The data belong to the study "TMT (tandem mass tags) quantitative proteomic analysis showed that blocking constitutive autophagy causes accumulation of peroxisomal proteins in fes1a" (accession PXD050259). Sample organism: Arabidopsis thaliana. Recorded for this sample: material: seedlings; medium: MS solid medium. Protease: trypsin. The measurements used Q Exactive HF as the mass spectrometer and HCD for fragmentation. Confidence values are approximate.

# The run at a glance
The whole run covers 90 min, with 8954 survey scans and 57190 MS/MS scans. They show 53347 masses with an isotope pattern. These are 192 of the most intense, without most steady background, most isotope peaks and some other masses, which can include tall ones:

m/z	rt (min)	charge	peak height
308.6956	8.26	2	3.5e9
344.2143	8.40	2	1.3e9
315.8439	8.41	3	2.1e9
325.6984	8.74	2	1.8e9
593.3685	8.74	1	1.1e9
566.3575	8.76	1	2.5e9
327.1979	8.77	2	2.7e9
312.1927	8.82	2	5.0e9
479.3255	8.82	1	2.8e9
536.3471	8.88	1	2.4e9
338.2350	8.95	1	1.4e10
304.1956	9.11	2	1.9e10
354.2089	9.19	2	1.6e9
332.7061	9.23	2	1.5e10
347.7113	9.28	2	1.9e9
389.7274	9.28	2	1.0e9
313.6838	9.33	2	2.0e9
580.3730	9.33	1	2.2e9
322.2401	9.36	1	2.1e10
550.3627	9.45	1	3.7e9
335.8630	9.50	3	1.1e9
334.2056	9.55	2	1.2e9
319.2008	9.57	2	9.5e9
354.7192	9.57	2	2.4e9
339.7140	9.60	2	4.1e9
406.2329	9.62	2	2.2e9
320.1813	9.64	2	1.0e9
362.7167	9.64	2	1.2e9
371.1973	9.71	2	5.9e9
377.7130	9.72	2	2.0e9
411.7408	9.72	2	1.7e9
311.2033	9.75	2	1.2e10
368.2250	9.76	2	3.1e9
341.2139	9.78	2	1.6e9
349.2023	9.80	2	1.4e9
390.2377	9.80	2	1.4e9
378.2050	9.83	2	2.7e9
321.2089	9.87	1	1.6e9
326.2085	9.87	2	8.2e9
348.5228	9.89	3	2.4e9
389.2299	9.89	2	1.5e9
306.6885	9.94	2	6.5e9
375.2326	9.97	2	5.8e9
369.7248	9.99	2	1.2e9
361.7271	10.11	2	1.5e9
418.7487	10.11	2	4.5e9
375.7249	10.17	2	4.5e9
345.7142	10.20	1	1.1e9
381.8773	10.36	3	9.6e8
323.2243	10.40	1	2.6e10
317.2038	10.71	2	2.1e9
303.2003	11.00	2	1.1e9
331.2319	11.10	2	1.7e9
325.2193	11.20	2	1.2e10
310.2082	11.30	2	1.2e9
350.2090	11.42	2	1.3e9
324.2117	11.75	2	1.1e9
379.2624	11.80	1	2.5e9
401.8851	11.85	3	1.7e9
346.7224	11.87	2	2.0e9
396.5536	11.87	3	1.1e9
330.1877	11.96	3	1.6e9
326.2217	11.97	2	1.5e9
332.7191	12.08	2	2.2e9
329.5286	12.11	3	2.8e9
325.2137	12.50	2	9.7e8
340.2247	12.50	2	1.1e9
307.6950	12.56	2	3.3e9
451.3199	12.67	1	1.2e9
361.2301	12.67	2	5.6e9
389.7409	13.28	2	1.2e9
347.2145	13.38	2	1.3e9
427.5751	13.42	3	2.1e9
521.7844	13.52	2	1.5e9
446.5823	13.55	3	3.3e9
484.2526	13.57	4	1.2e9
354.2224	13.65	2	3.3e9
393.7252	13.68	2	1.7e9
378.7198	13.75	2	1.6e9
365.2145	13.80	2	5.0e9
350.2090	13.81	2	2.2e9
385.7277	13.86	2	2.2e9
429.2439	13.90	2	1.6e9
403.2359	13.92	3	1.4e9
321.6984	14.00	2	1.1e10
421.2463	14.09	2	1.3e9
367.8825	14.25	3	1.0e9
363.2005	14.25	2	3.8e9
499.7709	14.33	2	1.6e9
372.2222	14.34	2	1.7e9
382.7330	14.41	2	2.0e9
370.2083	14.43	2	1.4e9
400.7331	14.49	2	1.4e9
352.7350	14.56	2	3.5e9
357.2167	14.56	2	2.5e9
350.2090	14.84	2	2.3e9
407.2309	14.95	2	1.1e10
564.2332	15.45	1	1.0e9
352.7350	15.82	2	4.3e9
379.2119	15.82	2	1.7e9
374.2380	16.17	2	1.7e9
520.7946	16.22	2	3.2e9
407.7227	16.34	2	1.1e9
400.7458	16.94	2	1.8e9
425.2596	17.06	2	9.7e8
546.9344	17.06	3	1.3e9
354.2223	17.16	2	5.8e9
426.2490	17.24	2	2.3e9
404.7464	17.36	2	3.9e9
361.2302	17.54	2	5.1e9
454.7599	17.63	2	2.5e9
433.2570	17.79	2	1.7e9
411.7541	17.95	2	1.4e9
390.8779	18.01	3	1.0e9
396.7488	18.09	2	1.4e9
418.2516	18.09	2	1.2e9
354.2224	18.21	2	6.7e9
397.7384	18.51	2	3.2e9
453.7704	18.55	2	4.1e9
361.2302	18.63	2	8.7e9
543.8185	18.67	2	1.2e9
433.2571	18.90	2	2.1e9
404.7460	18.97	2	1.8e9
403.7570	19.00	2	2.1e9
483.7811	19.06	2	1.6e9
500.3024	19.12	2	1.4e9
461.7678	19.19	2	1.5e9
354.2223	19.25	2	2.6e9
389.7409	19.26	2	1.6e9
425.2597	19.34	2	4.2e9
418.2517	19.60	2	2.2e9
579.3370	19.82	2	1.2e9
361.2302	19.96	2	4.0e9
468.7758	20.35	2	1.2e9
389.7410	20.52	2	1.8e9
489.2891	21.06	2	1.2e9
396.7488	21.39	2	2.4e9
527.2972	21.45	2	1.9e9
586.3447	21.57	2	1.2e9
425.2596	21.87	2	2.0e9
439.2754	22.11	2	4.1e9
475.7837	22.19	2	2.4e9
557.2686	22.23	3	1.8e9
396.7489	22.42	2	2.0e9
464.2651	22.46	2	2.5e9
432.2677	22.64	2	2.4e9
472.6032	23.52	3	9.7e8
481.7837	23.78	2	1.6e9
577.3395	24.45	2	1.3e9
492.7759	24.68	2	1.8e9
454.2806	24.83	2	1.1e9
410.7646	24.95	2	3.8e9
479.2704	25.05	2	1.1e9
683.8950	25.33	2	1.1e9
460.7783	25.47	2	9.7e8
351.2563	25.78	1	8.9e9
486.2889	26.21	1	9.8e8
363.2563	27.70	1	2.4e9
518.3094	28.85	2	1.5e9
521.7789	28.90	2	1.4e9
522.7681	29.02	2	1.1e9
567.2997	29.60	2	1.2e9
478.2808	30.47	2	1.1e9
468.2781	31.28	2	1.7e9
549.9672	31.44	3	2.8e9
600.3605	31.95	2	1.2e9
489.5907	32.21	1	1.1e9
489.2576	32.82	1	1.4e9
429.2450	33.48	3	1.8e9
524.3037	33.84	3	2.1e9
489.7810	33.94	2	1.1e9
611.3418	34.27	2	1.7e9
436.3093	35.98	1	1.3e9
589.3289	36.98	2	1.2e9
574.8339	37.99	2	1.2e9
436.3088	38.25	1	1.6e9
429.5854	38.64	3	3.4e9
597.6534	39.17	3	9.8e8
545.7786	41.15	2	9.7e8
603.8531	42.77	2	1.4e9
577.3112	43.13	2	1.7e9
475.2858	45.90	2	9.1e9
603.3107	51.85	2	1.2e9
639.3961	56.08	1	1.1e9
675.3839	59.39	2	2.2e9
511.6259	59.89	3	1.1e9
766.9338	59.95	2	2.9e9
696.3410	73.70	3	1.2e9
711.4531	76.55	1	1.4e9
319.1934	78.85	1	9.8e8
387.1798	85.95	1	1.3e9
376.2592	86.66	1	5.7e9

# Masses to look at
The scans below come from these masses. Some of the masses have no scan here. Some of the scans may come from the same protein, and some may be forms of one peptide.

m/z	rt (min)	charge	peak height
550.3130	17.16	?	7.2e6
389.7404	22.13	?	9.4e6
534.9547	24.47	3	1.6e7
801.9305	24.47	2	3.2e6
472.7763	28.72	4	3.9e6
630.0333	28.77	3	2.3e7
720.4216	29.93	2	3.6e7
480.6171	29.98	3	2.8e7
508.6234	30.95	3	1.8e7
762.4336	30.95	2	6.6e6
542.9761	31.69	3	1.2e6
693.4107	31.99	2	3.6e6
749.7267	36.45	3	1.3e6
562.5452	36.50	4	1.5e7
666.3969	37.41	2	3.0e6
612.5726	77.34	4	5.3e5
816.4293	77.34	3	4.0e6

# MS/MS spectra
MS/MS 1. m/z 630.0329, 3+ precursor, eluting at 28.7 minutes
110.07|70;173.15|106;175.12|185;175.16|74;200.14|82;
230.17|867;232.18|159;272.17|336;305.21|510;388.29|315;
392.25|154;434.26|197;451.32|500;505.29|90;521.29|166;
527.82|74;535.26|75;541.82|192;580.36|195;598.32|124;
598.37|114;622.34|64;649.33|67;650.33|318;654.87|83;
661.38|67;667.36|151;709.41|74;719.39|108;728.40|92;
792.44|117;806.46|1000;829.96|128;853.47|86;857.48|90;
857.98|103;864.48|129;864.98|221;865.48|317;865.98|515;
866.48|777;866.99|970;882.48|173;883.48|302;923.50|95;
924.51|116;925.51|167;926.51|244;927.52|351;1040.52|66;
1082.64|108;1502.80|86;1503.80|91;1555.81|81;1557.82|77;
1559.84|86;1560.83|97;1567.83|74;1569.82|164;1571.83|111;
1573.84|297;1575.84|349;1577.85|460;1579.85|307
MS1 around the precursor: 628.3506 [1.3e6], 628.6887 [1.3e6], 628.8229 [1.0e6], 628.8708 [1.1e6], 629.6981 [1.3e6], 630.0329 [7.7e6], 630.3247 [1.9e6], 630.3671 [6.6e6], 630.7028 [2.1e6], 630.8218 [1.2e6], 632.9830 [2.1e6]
ID: (tmtpro)-SEEK(tmtpro)PEEK(tmtpro), 0.99
From: Patellin-1 (PATL1, Q56WK6)
Fragment annotation: 806.46 = y_4, 305.21 = intact tag, 451.32 = y_1, 650.33 = b_3, 580.36 = y_2, 541.82 = b_4²⁺, 521.29 = b_2, 392.25 = b_1, 1082.64 = b_4, 719.39 = b_7²⁺, 654.87 = b_6²⁺, 709.41 = y_3, 622.34 = a_3

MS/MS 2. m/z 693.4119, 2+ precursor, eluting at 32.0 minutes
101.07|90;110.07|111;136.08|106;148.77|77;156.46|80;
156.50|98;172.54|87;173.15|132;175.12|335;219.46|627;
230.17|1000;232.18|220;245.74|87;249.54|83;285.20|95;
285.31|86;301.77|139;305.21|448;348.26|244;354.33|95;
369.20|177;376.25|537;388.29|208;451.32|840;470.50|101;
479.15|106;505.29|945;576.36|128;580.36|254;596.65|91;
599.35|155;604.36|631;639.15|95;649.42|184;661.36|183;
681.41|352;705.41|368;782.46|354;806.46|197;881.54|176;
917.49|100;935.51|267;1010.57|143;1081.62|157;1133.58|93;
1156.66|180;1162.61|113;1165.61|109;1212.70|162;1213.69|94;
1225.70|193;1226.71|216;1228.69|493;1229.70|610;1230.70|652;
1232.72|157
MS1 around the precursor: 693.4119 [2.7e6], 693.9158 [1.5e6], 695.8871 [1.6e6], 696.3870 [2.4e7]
ID: (tmtpro)-AEVTTEK(tmtpro), 0.99
From: Patellin-1 (PATL1, Q56WK6)
Fragment annotation: 505.29 = b_2, 451.32 = y_1, 604.36 = b_3, 376.25 = b_1, 305.21 = intact tag, 705.41 = b_4, 782.46 = y_4, 681.41 = y_3, 935.51 = b_6, 580.36 = y_2, 348.26 = a_1, 806.46 = b_5, 881.54 = y_5, 1010.57 = y_6, 576.36 = a_3, 917.49 = b_6-H2O

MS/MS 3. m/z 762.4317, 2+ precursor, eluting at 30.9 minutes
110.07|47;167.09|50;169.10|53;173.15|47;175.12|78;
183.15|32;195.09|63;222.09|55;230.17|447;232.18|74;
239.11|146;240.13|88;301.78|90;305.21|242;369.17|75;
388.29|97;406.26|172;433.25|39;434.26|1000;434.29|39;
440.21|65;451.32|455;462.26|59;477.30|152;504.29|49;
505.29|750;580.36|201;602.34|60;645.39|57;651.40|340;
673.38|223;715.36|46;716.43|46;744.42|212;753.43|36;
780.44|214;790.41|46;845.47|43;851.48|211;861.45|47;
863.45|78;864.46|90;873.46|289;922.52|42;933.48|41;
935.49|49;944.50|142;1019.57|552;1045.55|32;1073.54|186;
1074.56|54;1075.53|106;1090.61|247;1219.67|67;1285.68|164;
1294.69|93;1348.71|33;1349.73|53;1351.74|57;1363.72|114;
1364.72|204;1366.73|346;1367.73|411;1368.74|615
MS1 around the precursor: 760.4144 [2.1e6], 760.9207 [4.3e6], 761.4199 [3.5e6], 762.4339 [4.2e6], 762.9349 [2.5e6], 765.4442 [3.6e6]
ID: (tmtpro)-EAPAAEAEK(tmtpro), 0.99
From: Patellin-1 (PATL1, Q56WK6)
Fragment annotation: 434.26 = b_1, 505.29 = b_2, 1019.57 = y_7, 451.32 = y_1, 651.40 = y_3, 873.46 = b_6, 1090.61 = y_8, 305.21 = intact tag, 673.38 = b_4, 780.44 = y_4, 744.42 = b_5, 851.48 = y_5, 580.36 = y_2, 1073.54 = b_8, 406.26 = a_1, 477.30 = a_2, 944.50 = b_7, 240.13 = internal-APA, 369.17 = internal-PAAE, 440.21 = internal-PAAEA, 602.34 = b_3, 645.39 = a_4, 169.10 = internal-AP, 716.43 = a_5, 845.47 = a_6, 922.52 = y_6, 434.29 = y_1-NH3, 753.43 = precursor-H2O²⁺, 1045.55 = a_8

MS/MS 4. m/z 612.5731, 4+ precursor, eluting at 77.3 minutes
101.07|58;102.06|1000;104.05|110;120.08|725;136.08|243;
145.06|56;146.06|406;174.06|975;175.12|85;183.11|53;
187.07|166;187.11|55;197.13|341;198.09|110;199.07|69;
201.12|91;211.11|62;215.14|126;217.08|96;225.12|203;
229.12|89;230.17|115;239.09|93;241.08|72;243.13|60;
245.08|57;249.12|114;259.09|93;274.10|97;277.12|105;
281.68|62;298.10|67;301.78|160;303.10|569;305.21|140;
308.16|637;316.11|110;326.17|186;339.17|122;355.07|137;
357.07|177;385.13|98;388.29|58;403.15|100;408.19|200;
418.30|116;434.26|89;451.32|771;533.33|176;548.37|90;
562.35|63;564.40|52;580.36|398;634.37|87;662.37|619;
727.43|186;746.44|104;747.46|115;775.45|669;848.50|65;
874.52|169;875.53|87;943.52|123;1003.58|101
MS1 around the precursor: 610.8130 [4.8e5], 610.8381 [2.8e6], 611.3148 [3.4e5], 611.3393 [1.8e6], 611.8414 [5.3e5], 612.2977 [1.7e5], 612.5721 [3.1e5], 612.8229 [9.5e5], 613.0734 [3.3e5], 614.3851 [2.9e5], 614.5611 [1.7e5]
ID: (tmtpro)-IDELVESGEEVSEFEK(tmtpro), 0.99
From: Patellin-1 (PATL1, Q56WK6)
Fragment annotation: 102.06 = immonium E, 451.32 = y_1, 120.08 = immonium F, 775.45 = b_4, 662.37 = b_3, 580.36 = y_2, 727.43 = y_3, 533.33 = b_2, 874.52 = b_5, 305.21 = intact tag, 943.52 = y_5, 418.30 = b_1, 747.46 = a_4, 316.11 = internal-GEE, 403.15 = internal-ESGE, 274.10 = internal-ESG, 634.37 = a_3, 298.10 = internal-GEE-H2O, 562.35 = y_2-H2O, 281.68 = y_2-H2O²⁺

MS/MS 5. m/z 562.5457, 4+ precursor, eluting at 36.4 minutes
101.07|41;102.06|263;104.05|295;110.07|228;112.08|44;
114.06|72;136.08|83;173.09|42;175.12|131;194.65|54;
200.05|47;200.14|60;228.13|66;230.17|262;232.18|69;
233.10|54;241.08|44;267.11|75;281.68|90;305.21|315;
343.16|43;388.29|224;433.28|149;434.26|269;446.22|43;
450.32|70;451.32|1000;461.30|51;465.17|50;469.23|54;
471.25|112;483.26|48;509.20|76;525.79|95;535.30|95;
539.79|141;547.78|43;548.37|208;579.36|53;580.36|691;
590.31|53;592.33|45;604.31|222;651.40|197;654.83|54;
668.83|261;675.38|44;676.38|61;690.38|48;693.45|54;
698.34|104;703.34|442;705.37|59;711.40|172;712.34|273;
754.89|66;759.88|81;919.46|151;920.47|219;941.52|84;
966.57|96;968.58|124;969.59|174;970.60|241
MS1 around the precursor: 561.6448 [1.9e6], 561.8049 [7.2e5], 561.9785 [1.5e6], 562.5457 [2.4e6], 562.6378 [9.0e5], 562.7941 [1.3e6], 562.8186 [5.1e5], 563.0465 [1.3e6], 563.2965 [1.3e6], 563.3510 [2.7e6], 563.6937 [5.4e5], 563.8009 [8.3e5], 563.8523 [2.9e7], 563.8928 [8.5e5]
ID: (ac)-AEEHK(tmtpro)HEESIMEK(tmtpro), 0.99
From: Reticulon-like protein B3 (RTNLB3, Q9SH59)
Fragment annotation: 451.32 = y_1, 580.36 = y_2, 703.34 = b_9-H2O²⁺, 305.21 = intact tag, 104.05 = immonium M, 712.34 = b_9²⁺, 102.06 = immonium E, 668.83 = b_8²⁺, 110.07 = immonium H, 604.31 = b_7²⁺, 711.40 = y_3, 539.79 = b_6²⁺, 471.25 = b_5²⁺, 281.68 = y_2-H2O²⁺, 759.88 = b_10-H2O²⁺, 509.20 = b_4, 267.11 = internal-EH, 114.06 = b_1, 446.22 = b_8³⁺

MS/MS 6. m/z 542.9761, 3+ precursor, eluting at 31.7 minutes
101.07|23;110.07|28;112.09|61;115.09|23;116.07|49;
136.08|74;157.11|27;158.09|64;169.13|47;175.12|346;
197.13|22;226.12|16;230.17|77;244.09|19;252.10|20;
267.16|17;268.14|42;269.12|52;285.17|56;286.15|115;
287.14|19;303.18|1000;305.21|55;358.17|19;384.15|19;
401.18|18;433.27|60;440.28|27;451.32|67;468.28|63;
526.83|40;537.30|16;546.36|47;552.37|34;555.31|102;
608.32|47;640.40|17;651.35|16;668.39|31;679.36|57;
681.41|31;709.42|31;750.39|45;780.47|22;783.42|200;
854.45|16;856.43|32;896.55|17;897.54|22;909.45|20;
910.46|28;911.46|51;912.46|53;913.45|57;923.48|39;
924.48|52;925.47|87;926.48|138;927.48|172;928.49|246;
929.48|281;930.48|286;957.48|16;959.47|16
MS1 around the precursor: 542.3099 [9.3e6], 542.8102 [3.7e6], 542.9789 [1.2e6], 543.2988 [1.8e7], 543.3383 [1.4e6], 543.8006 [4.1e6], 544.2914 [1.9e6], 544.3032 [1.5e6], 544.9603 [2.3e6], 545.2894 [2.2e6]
ID: (tmtpro)-SSEAAPVETK(tmtpro), 0.90
From: Patellin-1 (PATL1, Q56WK6)
Fragment annotation: 451.32 = y_1, 679.36 = b_4, 305.21 = intact tag, 608.32 = b_3, 750.39 = b_5, 552.37 = y_2, 681.41 = y_3, 537.30 = precursor-NH3³⁺

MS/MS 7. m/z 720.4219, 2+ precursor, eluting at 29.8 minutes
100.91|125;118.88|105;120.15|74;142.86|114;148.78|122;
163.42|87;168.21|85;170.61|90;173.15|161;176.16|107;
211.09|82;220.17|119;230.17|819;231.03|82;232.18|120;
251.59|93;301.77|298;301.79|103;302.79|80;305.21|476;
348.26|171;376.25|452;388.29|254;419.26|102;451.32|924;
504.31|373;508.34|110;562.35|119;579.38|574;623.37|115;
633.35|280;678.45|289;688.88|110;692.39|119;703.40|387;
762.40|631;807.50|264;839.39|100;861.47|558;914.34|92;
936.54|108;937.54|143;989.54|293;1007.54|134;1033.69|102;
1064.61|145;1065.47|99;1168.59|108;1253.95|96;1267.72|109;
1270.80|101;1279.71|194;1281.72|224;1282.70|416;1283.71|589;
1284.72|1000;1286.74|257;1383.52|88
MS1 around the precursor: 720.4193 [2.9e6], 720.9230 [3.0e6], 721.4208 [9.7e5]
ID: (tmtpro)-AQEEVQK(tmtpro), 0.99
From: Patellin-1 (PATL1, Q56WK6)
Fragment annotation: 451.32 = y_1, 762.40 = b_4, 579.38 = y_2, 861.47 = b_5, 305.21 = intact tag, 376.25 = b_1, 504.31 = b_2, 989.54 = b_6, 678.45 = y_3, 633.35 = b_3, 807.50 = y_4, 348.26 = a_1, 1064.61 = y_6, 562.35 = y_2-NH3, 936.54 = y_5

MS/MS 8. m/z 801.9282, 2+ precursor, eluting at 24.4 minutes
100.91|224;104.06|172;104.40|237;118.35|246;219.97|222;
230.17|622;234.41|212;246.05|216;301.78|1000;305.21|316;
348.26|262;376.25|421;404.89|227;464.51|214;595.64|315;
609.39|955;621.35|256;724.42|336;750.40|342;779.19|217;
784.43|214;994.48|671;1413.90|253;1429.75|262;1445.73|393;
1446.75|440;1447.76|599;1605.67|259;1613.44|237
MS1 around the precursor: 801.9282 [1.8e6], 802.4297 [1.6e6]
ID: (tmtpro)-ASSAEEDGTK(tmtpro), 0.99
From: Patellin-1 (PATL1, Q56WK6)
Fragment annotation: 609.39 = y_3, 994.48 = b_7, 376.25 = b_1, 750.40 = b_5, 724.42 = y_4, 305.21 = intact tag, 348.26 = a_1, 621.35 = b_4

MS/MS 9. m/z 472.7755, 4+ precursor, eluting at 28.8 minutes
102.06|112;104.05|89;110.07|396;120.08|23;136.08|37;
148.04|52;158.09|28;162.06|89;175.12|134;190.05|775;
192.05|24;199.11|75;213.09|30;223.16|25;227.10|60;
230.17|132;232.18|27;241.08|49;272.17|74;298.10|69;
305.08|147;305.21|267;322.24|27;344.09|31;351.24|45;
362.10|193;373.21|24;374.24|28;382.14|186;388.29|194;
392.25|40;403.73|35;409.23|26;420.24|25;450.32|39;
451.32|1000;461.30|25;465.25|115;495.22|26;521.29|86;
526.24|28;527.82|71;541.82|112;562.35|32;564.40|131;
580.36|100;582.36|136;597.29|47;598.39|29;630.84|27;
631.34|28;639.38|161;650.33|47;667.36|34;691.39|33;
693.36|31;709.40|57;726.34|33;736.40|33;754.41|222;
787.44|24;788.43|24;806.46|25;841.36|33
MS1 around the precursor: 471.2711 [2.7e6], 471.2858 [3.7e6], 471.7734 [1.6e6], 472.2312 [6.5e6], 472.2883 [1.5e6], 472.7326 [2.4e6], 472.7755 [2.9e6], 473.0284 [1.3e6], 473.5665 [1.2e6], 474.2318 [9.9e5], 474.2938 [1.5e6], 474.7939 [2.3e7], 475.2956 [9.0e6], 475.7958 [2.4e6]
The same neutral mass as scan 1, at another charge and at about the same time. Recurring here: scan 1's b_1, b_2, b_3, b_4²⁺, y_1, y_2, y_3 and y_4.
ID: (tmtpro)-SEEK(tmtpro)PEEK(tmtpro), 0.99
From: Patellin-1 (PATL1, Q56WK6)
Fragment annotation: 451.32 = y_1, 305.21 = intact tag, 541.82 = b_4²⁺, 102.06 = immonium E, 580.36 = y_2, 521.29 = b_2, 709.40 = y_3, 650.33 = b_3, 392.25 = b_1, 403.73 = y_4²⁺, 691.39 = y_3-H2O, 562.35 = y_2-H2O, 806.46 = y_4

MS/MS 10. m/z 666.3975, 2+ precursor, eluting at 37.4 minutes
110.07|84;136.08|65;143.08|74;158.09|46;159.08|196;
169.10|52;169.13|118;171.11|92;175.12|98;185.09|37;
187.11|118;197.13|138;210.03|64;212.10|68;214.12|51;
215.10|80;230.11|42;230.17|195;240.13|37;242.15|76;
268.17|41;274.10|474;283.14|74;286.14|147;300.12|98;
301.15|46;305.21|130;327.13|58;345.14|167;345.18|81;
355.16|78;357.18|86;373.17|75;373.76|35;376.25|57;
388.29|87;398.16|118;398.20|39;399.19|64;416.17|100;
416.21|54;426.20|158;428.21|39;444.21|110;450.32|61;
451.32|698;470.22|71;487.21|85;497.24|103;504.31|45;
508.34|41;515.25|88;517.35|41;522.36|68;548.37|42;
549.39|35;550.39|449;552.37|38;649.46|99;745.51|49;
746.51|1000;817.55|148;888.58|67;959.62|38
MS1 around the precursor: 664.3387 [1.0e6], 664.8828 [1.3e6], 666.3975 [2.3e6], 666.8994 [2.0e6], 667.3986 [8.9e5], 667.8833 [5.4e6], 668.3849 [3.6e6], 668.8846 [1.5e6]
ID: SADVAAAPVVK(tmtpro), 0.99
From: Patellin-1 (PATL1, Q56WK6)
Fragment annotation: 746.51 = y_4, 451.32 = y_1, 274.10 = b_3, 550.39 = y_2, 159.08 = b_2, 426.20 = b_5-H2O, 817.55 = y_5, 286.14 = internal-ADV, 197.13 = internal-PV, 305.21 = intact tag, 187.11 = internal-DV-CO, 169.13 = internal-PV-CO, 444.21 = b_5, 497.24 = b_6-H2O, 649.46 = y_3, 171.11 = internal-VA, 515.25 = b_6, 357.18 = internal-ADVA, 345.18 = a_4, 215.10 = internal-DV, 355.16 = b_4-H2O, 242.15 = internal-VAA, 373.17 = b_4, 143.08 = internal-AA, 888.58 = y_6, 416.21 = a_5, 169.10 = internal-AP, 214.12 = internal-AAA, 268.17 = internal-APV, 959.62 = y_7, 240.13 = internal-AAP

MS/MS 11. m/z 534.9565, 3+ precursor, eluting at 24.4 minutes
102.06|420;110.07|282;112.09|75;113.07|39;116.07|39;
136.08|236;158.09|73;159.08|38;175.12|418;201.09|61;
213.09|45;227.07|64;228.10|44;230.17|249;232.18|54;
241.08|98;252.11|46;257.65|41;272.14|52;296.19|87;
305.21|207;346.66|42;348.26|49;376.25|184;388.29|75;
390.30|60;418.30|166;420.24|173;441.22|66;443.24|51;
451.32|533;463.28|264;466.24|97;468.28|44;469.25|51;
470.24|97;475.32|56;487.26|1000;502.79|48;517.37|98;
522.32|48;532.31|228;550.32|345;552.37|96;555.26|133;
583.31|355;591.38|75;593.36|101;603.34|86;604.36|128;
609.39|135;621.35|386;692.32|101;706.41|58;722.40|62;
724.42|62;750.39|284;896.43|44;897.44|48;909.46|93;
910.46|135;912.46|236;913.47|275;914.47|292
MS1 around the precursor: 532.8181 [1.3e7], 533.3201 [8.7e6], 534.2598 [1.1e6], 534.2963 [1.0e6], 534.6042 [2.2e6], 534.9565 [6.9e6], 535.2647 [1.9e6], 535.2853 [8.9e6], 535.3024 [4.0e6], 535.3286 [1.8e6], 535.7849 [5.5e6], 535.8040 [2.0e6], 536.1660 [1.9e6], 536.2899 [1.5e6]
Same neutral mass as scan 8, in a different charge state and at about the same time. Shared peaks include that scan's b_1, b_4, b_5, y_3 and y_4.
ID: (tmtpro)-ASSAEEDGTK(tmtpro), 0.99
From: Patellin-1 (PATL1, Q56WK6)
Fragment annotation: 451.32 = y_1, 102.06 = immonium E, 621.35 = b_4, 550.32 = b_3, 750.39 = b_5, 463.28 = b_2, 532.31 = b_3-H2O, 305.21 = intact tag, 376.25 = b_1, 609.39 = y_3, 593.36 = a_4, 552.37 = y_2, 296.19 = y_3-H2O²⁺, 603.34 = b_4-H2O, 591.38 = y_3-H2O, 724.42 = y_4, 722.40 = a_5, 706.41 = y_4-H2O, 348.26 = a_1, 522.32 = a_3

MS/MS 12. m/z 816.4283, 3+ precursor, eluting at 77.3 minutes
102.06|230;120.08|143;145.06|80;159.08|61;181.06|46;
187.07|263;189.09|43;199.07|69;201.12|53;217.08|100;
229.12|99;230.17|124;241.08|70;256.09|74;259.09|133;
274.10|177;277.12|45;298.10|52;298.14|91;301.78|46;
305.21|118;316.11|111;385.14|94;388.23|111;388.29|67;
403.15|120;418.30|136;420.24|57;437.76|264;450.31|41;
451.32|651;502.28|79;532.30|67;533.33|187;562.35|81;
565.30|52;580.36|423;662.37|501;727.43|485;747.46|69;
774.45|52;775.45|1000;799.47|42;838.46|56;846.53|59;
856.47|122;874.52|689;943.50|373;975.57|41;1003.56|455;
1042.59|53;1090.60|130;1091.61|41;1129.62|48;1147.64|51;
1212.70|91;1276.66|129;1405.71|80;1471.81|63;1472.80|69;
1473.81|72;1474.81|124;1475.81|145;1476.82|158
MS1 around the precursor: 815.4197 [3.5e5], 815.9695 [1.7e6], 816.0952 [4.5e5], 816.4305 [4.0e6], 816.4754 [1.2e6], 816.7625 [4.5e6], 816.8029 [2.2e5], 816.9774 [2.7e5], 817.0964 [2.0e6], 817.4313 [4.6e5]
Same neutral mass as scan 4, at another charge and at about the same time. Recurring here: that scan's b_2, b_3, b_4, b_5, y_1, y_2, y_3 and y_5.
ID: (tmtpro)-IDELVESGEEVSEFEK(tmtpro), 0.99
From: Patellin-1 (PATL1, Q56WK6)
Fragment annotation: 775.45 = b_4, 874.52 = b_5, 451.32 = y_1, 662.37 = b_3, 727.43 = y_3, 1003.56 = b_6, 580.36 = y_2, 943.50 = y_5, 187.07 = internal-GE, 102.06 = immonium E, 533.33 = b_2, 274.10 = internal-ESG, 120.08 = immonium F, 418.30 = b_1, 259.09 = internal-EE, 1090.60 = b_7, 1276.66 = b_9, 856.47 = y_4, 403.15 = internal-ESGE, 305.21 = intact tag, 316.11 = internal-GEE, 217.08 = internal-ES, 229.12 = internal-VE, 562.35 = y_2-H2O, 145.06 = internal-SG, 1405.71 = b_10, 256.09 = internal-ESG-H2O, 241.08 = internal-EE-H2O, 747.46 = a_4, 199.07 = internal-ES-H2O, 159.08 = internal-GE-CO, 846.53 = a_5, 838.46 = y_4-H2O, 201.12 = internal-VE-CO, 298.10 = internal-GEE-H2O, 277.12 = internal-EF, 189.09 = internal-ES-CO, 975.57 = a_6

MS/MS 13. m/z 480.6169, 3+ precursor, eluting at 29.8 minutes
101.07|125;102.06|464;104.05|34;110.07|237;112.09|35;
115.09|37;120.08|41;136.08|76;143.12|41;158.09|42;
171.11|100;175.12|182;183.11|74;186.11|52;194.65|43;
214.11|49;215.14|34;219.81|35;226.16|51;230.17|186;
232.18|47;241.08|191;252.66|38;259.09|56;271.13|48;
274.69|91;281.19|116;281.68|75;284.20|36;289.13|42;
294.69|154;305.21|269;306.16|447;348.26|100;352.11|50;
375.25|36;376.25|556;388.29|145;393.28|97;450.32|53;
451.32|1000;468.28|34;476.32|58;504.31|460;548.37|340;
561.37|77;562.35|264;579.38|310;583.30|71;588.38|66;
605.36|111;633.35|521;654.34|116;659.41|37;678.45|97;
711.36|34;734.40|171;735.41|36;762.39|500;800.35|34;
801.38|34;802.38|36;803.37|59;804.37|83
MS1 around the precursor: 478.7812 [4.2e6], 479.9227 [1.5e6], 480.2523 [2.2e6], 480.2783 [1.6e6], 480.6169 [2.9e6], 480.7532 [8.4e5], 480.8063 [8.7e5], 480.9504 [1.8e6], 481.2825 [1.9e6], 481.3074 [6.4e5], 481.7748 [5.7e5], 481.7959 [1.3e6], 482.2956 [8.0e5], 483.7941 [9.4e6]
The same neutral mass as scan 7, in a different charge state and at about the same time. The peaks in common include scan 7's b_1, b_2, b_3, b_4, y_1, y_2 and y_3.
ID: (tmtpro)-AQEEVQK(tmtpro), 0.99
From: Patellin-1 (PATL1, Q56WK6)
Fragment annotation: 451.32 = y_1, 376.25 = b_1, 633.35 = b_3, 762.39 = b_4, 102.06 = immonium E, 504.31 = b_2, 579.38 = y_2, 305.21 = intact tag, 562.35 = y_2-NH3, 241.08 = internal-EE-H2O, 734.40 = a_4, 101.07 = immonium Q, 605.36 = a_3, 348.26 = a_1, 678.45 = y_3, 561.37 = y_2-H2O, 281.68 = y_2-NH3²⁺, 476.32 = a_2, 259.09 = internal-EE, 226.16 = y_1²⁺

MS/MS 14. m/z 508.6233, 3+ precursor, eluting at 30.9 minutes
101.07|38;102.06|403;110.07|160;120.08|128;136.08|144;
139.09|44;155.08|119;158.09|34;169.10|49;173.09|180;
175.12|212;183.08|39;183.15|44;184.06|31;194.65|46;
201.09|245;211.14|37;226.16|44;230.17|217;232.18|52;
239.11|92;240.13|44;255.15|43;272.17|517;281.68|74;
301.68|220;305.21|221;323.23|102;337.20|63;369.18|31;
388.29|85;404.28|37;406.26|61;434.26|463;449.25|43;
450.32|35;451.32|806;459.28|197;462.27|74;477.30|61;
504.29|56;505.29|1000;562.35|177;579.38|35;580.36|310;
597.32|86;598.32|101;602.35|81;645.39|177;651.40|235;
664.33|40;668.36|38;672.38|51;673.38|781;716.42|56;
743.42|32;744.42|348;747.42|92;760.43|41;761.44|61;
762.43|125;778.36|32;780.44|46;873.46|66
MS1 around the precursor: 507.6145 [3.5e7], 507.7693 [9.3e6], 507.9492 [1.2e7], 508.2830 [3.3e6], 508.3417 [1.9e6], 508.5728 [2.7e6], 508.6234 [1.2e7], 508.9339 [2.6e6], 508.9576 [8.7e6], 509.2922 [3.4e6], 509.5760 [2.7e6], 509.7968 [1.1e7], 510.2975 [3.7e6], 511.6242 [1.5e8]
The same neutral mass as scan 3, at another charge and at about the same time. Shared peaks include that scan's b_3, b_4, b_5, b_6, y_1, y_2, y_3 and y_4.
ID: (tmtpro)-EAPAAEAEK(tmtpro), 0.99
From: Patellin-1 (PATL1, Q56WK6)
Fragment annotation: 505.29 = b_2, 451.32 = y_1, 673.38 = b_4, 434.26 = b_1, 102.06 = immonium E, 744.42 = b_5, 580.36 = y_2, 201.09 = internal-AE, 651.40 = y_3, 305.21 = intact tag, 173.09 = internal-AE-CO, 562.35 = y_2-H2O, 645.39 = a_4, 762.43 = y_4-H2O, 602.35 = b_3, 281.68 = y_2-H2O²⁺, 873.46 = b_6, 477.30 = a_2, 406.26 = a_1, 716.42 = a_5, 169.10 = internal-AP, 780.44 = y_4, 226.16 = y_1²⁺, 240.13 = internal-APA, 183.08 = internal-AE-H2O, 369.18 = internal-PAAE

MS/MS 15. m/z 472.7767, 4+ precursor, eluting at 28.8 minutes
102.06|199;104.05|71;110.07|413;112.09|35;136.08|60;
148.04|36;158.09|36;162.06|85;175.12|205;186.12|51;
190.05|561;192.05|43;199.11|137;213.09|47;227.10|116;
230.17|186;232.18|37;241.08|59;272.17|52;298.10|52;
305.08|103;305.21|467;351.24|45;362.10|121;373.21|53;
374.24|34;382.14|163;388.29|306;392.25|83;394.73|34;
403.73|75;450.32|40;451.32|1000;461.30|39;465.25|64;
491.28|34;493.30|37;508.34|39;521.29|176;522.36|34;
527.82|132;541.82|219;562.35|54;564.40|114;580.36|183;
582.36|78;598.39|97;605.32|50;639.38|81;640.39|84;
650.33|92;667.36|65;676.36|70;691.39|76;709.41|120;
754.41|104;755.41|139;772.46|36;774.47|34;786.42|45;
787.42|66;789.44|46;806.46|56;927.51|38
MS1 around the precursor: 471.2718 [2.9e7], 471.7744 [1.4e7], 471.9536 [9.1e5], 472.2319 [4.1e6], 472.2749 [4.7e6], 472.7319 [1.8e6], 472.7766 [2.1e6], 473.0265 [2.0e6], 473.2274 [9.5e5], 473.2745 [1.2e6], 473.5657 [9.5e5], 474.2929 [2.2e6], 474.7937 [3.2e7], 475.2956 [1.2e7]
The same neutral mass as scan 1, in a different charge state and at about the same time. The peaks in common include that scan's b_1, b_2, b_3, b_4²⁺, y_1, y_2, y_3 and y_4.
ID: (tmtpro)-SEEK(tmtpro)PEEK(tmtpro), 0.99
From: Patellin-1 (PATL1, Q56WK6)
Fragment annotation: 451.32 = y_1, 305.21 = intact tag, 541.82 = b_4²⁺, 102.06 = immonium E, 580.36 = y_2, 521.29 = b_2, 709.41 = y_3, 650.33 = b_3, 392.25 = b_1, 691.39 = y_3-H2O, 403.73 = y_4²⁺, 806.46 = y_4, 562.35 = y_2-H2O, 493.30 = a_2, 394.73 = y_4-H2O²⁺

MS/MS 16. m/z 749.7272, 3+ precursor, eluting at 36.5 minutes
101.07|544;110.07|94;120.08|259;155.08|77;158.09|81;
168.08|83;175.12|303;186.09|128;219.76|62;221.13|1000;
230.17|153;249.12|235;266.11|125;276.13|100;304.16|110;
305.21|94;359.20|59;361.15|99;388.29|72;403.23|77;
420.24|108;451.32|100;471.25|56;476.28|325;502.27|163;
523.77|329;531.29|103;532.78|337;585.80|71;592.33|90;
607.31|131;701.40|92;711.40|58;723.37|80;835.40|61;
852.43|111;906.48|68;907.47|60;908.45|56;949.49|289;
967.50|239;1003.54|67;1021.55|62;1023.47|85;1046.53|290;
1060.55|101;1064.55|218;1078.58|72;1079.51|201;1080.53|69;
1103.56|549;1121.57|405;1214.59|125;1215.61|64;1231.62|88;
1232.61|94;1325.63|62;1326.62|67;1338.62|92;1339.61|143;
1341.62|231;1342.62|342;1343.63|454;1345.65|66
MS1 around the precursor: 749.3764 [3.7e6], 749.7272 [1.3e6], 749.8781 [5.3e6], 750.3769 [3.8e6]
Same neutral mass as scan 5, at another charge and at about the same time. Recurring here: scan 5's b_5²⁺, y_1 and y_3.
ID: (ac)-AEEHK(tmtpro)HEESIMEK(tmtpro), 0.90
From: Reticulon-like protein B3 (RTNLB3, Q9SH59)
Fragment annotation: 1060.55 = b_6-H2O, 451.32 = y_1, 305.21 = intact tag, 110.07 = immonium H, 1078.58 = b_6, 711.40 = y_3, 471.25 = b_5²⁺

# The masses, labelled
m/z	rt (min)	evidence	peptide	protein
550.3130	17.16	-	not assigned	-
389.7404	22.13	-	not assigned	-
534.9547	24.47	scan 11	(tmtpro)-ASSAEEDGTK(tmtpro)	PATL1
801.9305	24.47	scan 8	(tmtpro)-ASSAEEDGTK(tmtpro)	PATL1
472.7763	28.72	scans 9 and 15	(tmtpro)-SEEK(tmtpro)PEEK(tmtpro)	PATL1
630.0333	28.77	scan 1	(tmtpro)-SEEK(tmtpro)PEEK(tmtpro)	PATL1
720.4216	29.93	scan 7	(tmtpro)-AQEEVQK(tmtpro)	PATL1
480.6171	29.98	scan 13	(tmtpro)-AQEEVQK(tmtpro)	PATL1
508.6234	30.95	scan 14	(tmtpro)-EAPAAEAEK(tmtpro)	PATL1
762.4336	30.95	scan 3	(tmtpro)-EAPAAEAEK(tmtpro)	PATL1
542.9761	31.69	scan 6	(tmtpro)-SSEAAPVETK(tmtpro)	PATL1
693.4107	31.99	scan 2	(tmtpro)-AEVTTEK(tmtpro)	PATL1
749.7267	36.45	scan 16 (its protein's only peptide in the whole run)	(ac)-AEEHK(tmtpro)HEESIMEK(tmtpro)	RTNLB3 (rests on one peptide)
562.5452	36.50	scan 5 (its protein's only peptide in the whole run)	(ac)-AEEHK(tmtpro)HEESIMEK(tmtpro)	RTNLB3 (rests on one peptide)
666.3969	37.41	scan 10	SADVAAAPVVK(tmtpro)	PATL1
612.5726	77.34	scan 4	(tmtpro)-IDELVESGEEVSEFEK(tmtpro)	PATL1
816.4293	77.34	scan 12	(tmtpro)-IDELVESGEEVSEFEK(tmtpro)	PATL1

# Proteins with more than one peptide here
- Scans 1, 2, 3, 4, 6, 7, 8, 9, 10, 11, 12, 13, 14 and 15: 8 peptides of Patellin-1 (PATL1, Q56WK6). These scans cover residues 2-19, 60-68, 168-202 and 289-304 of its 573 residues.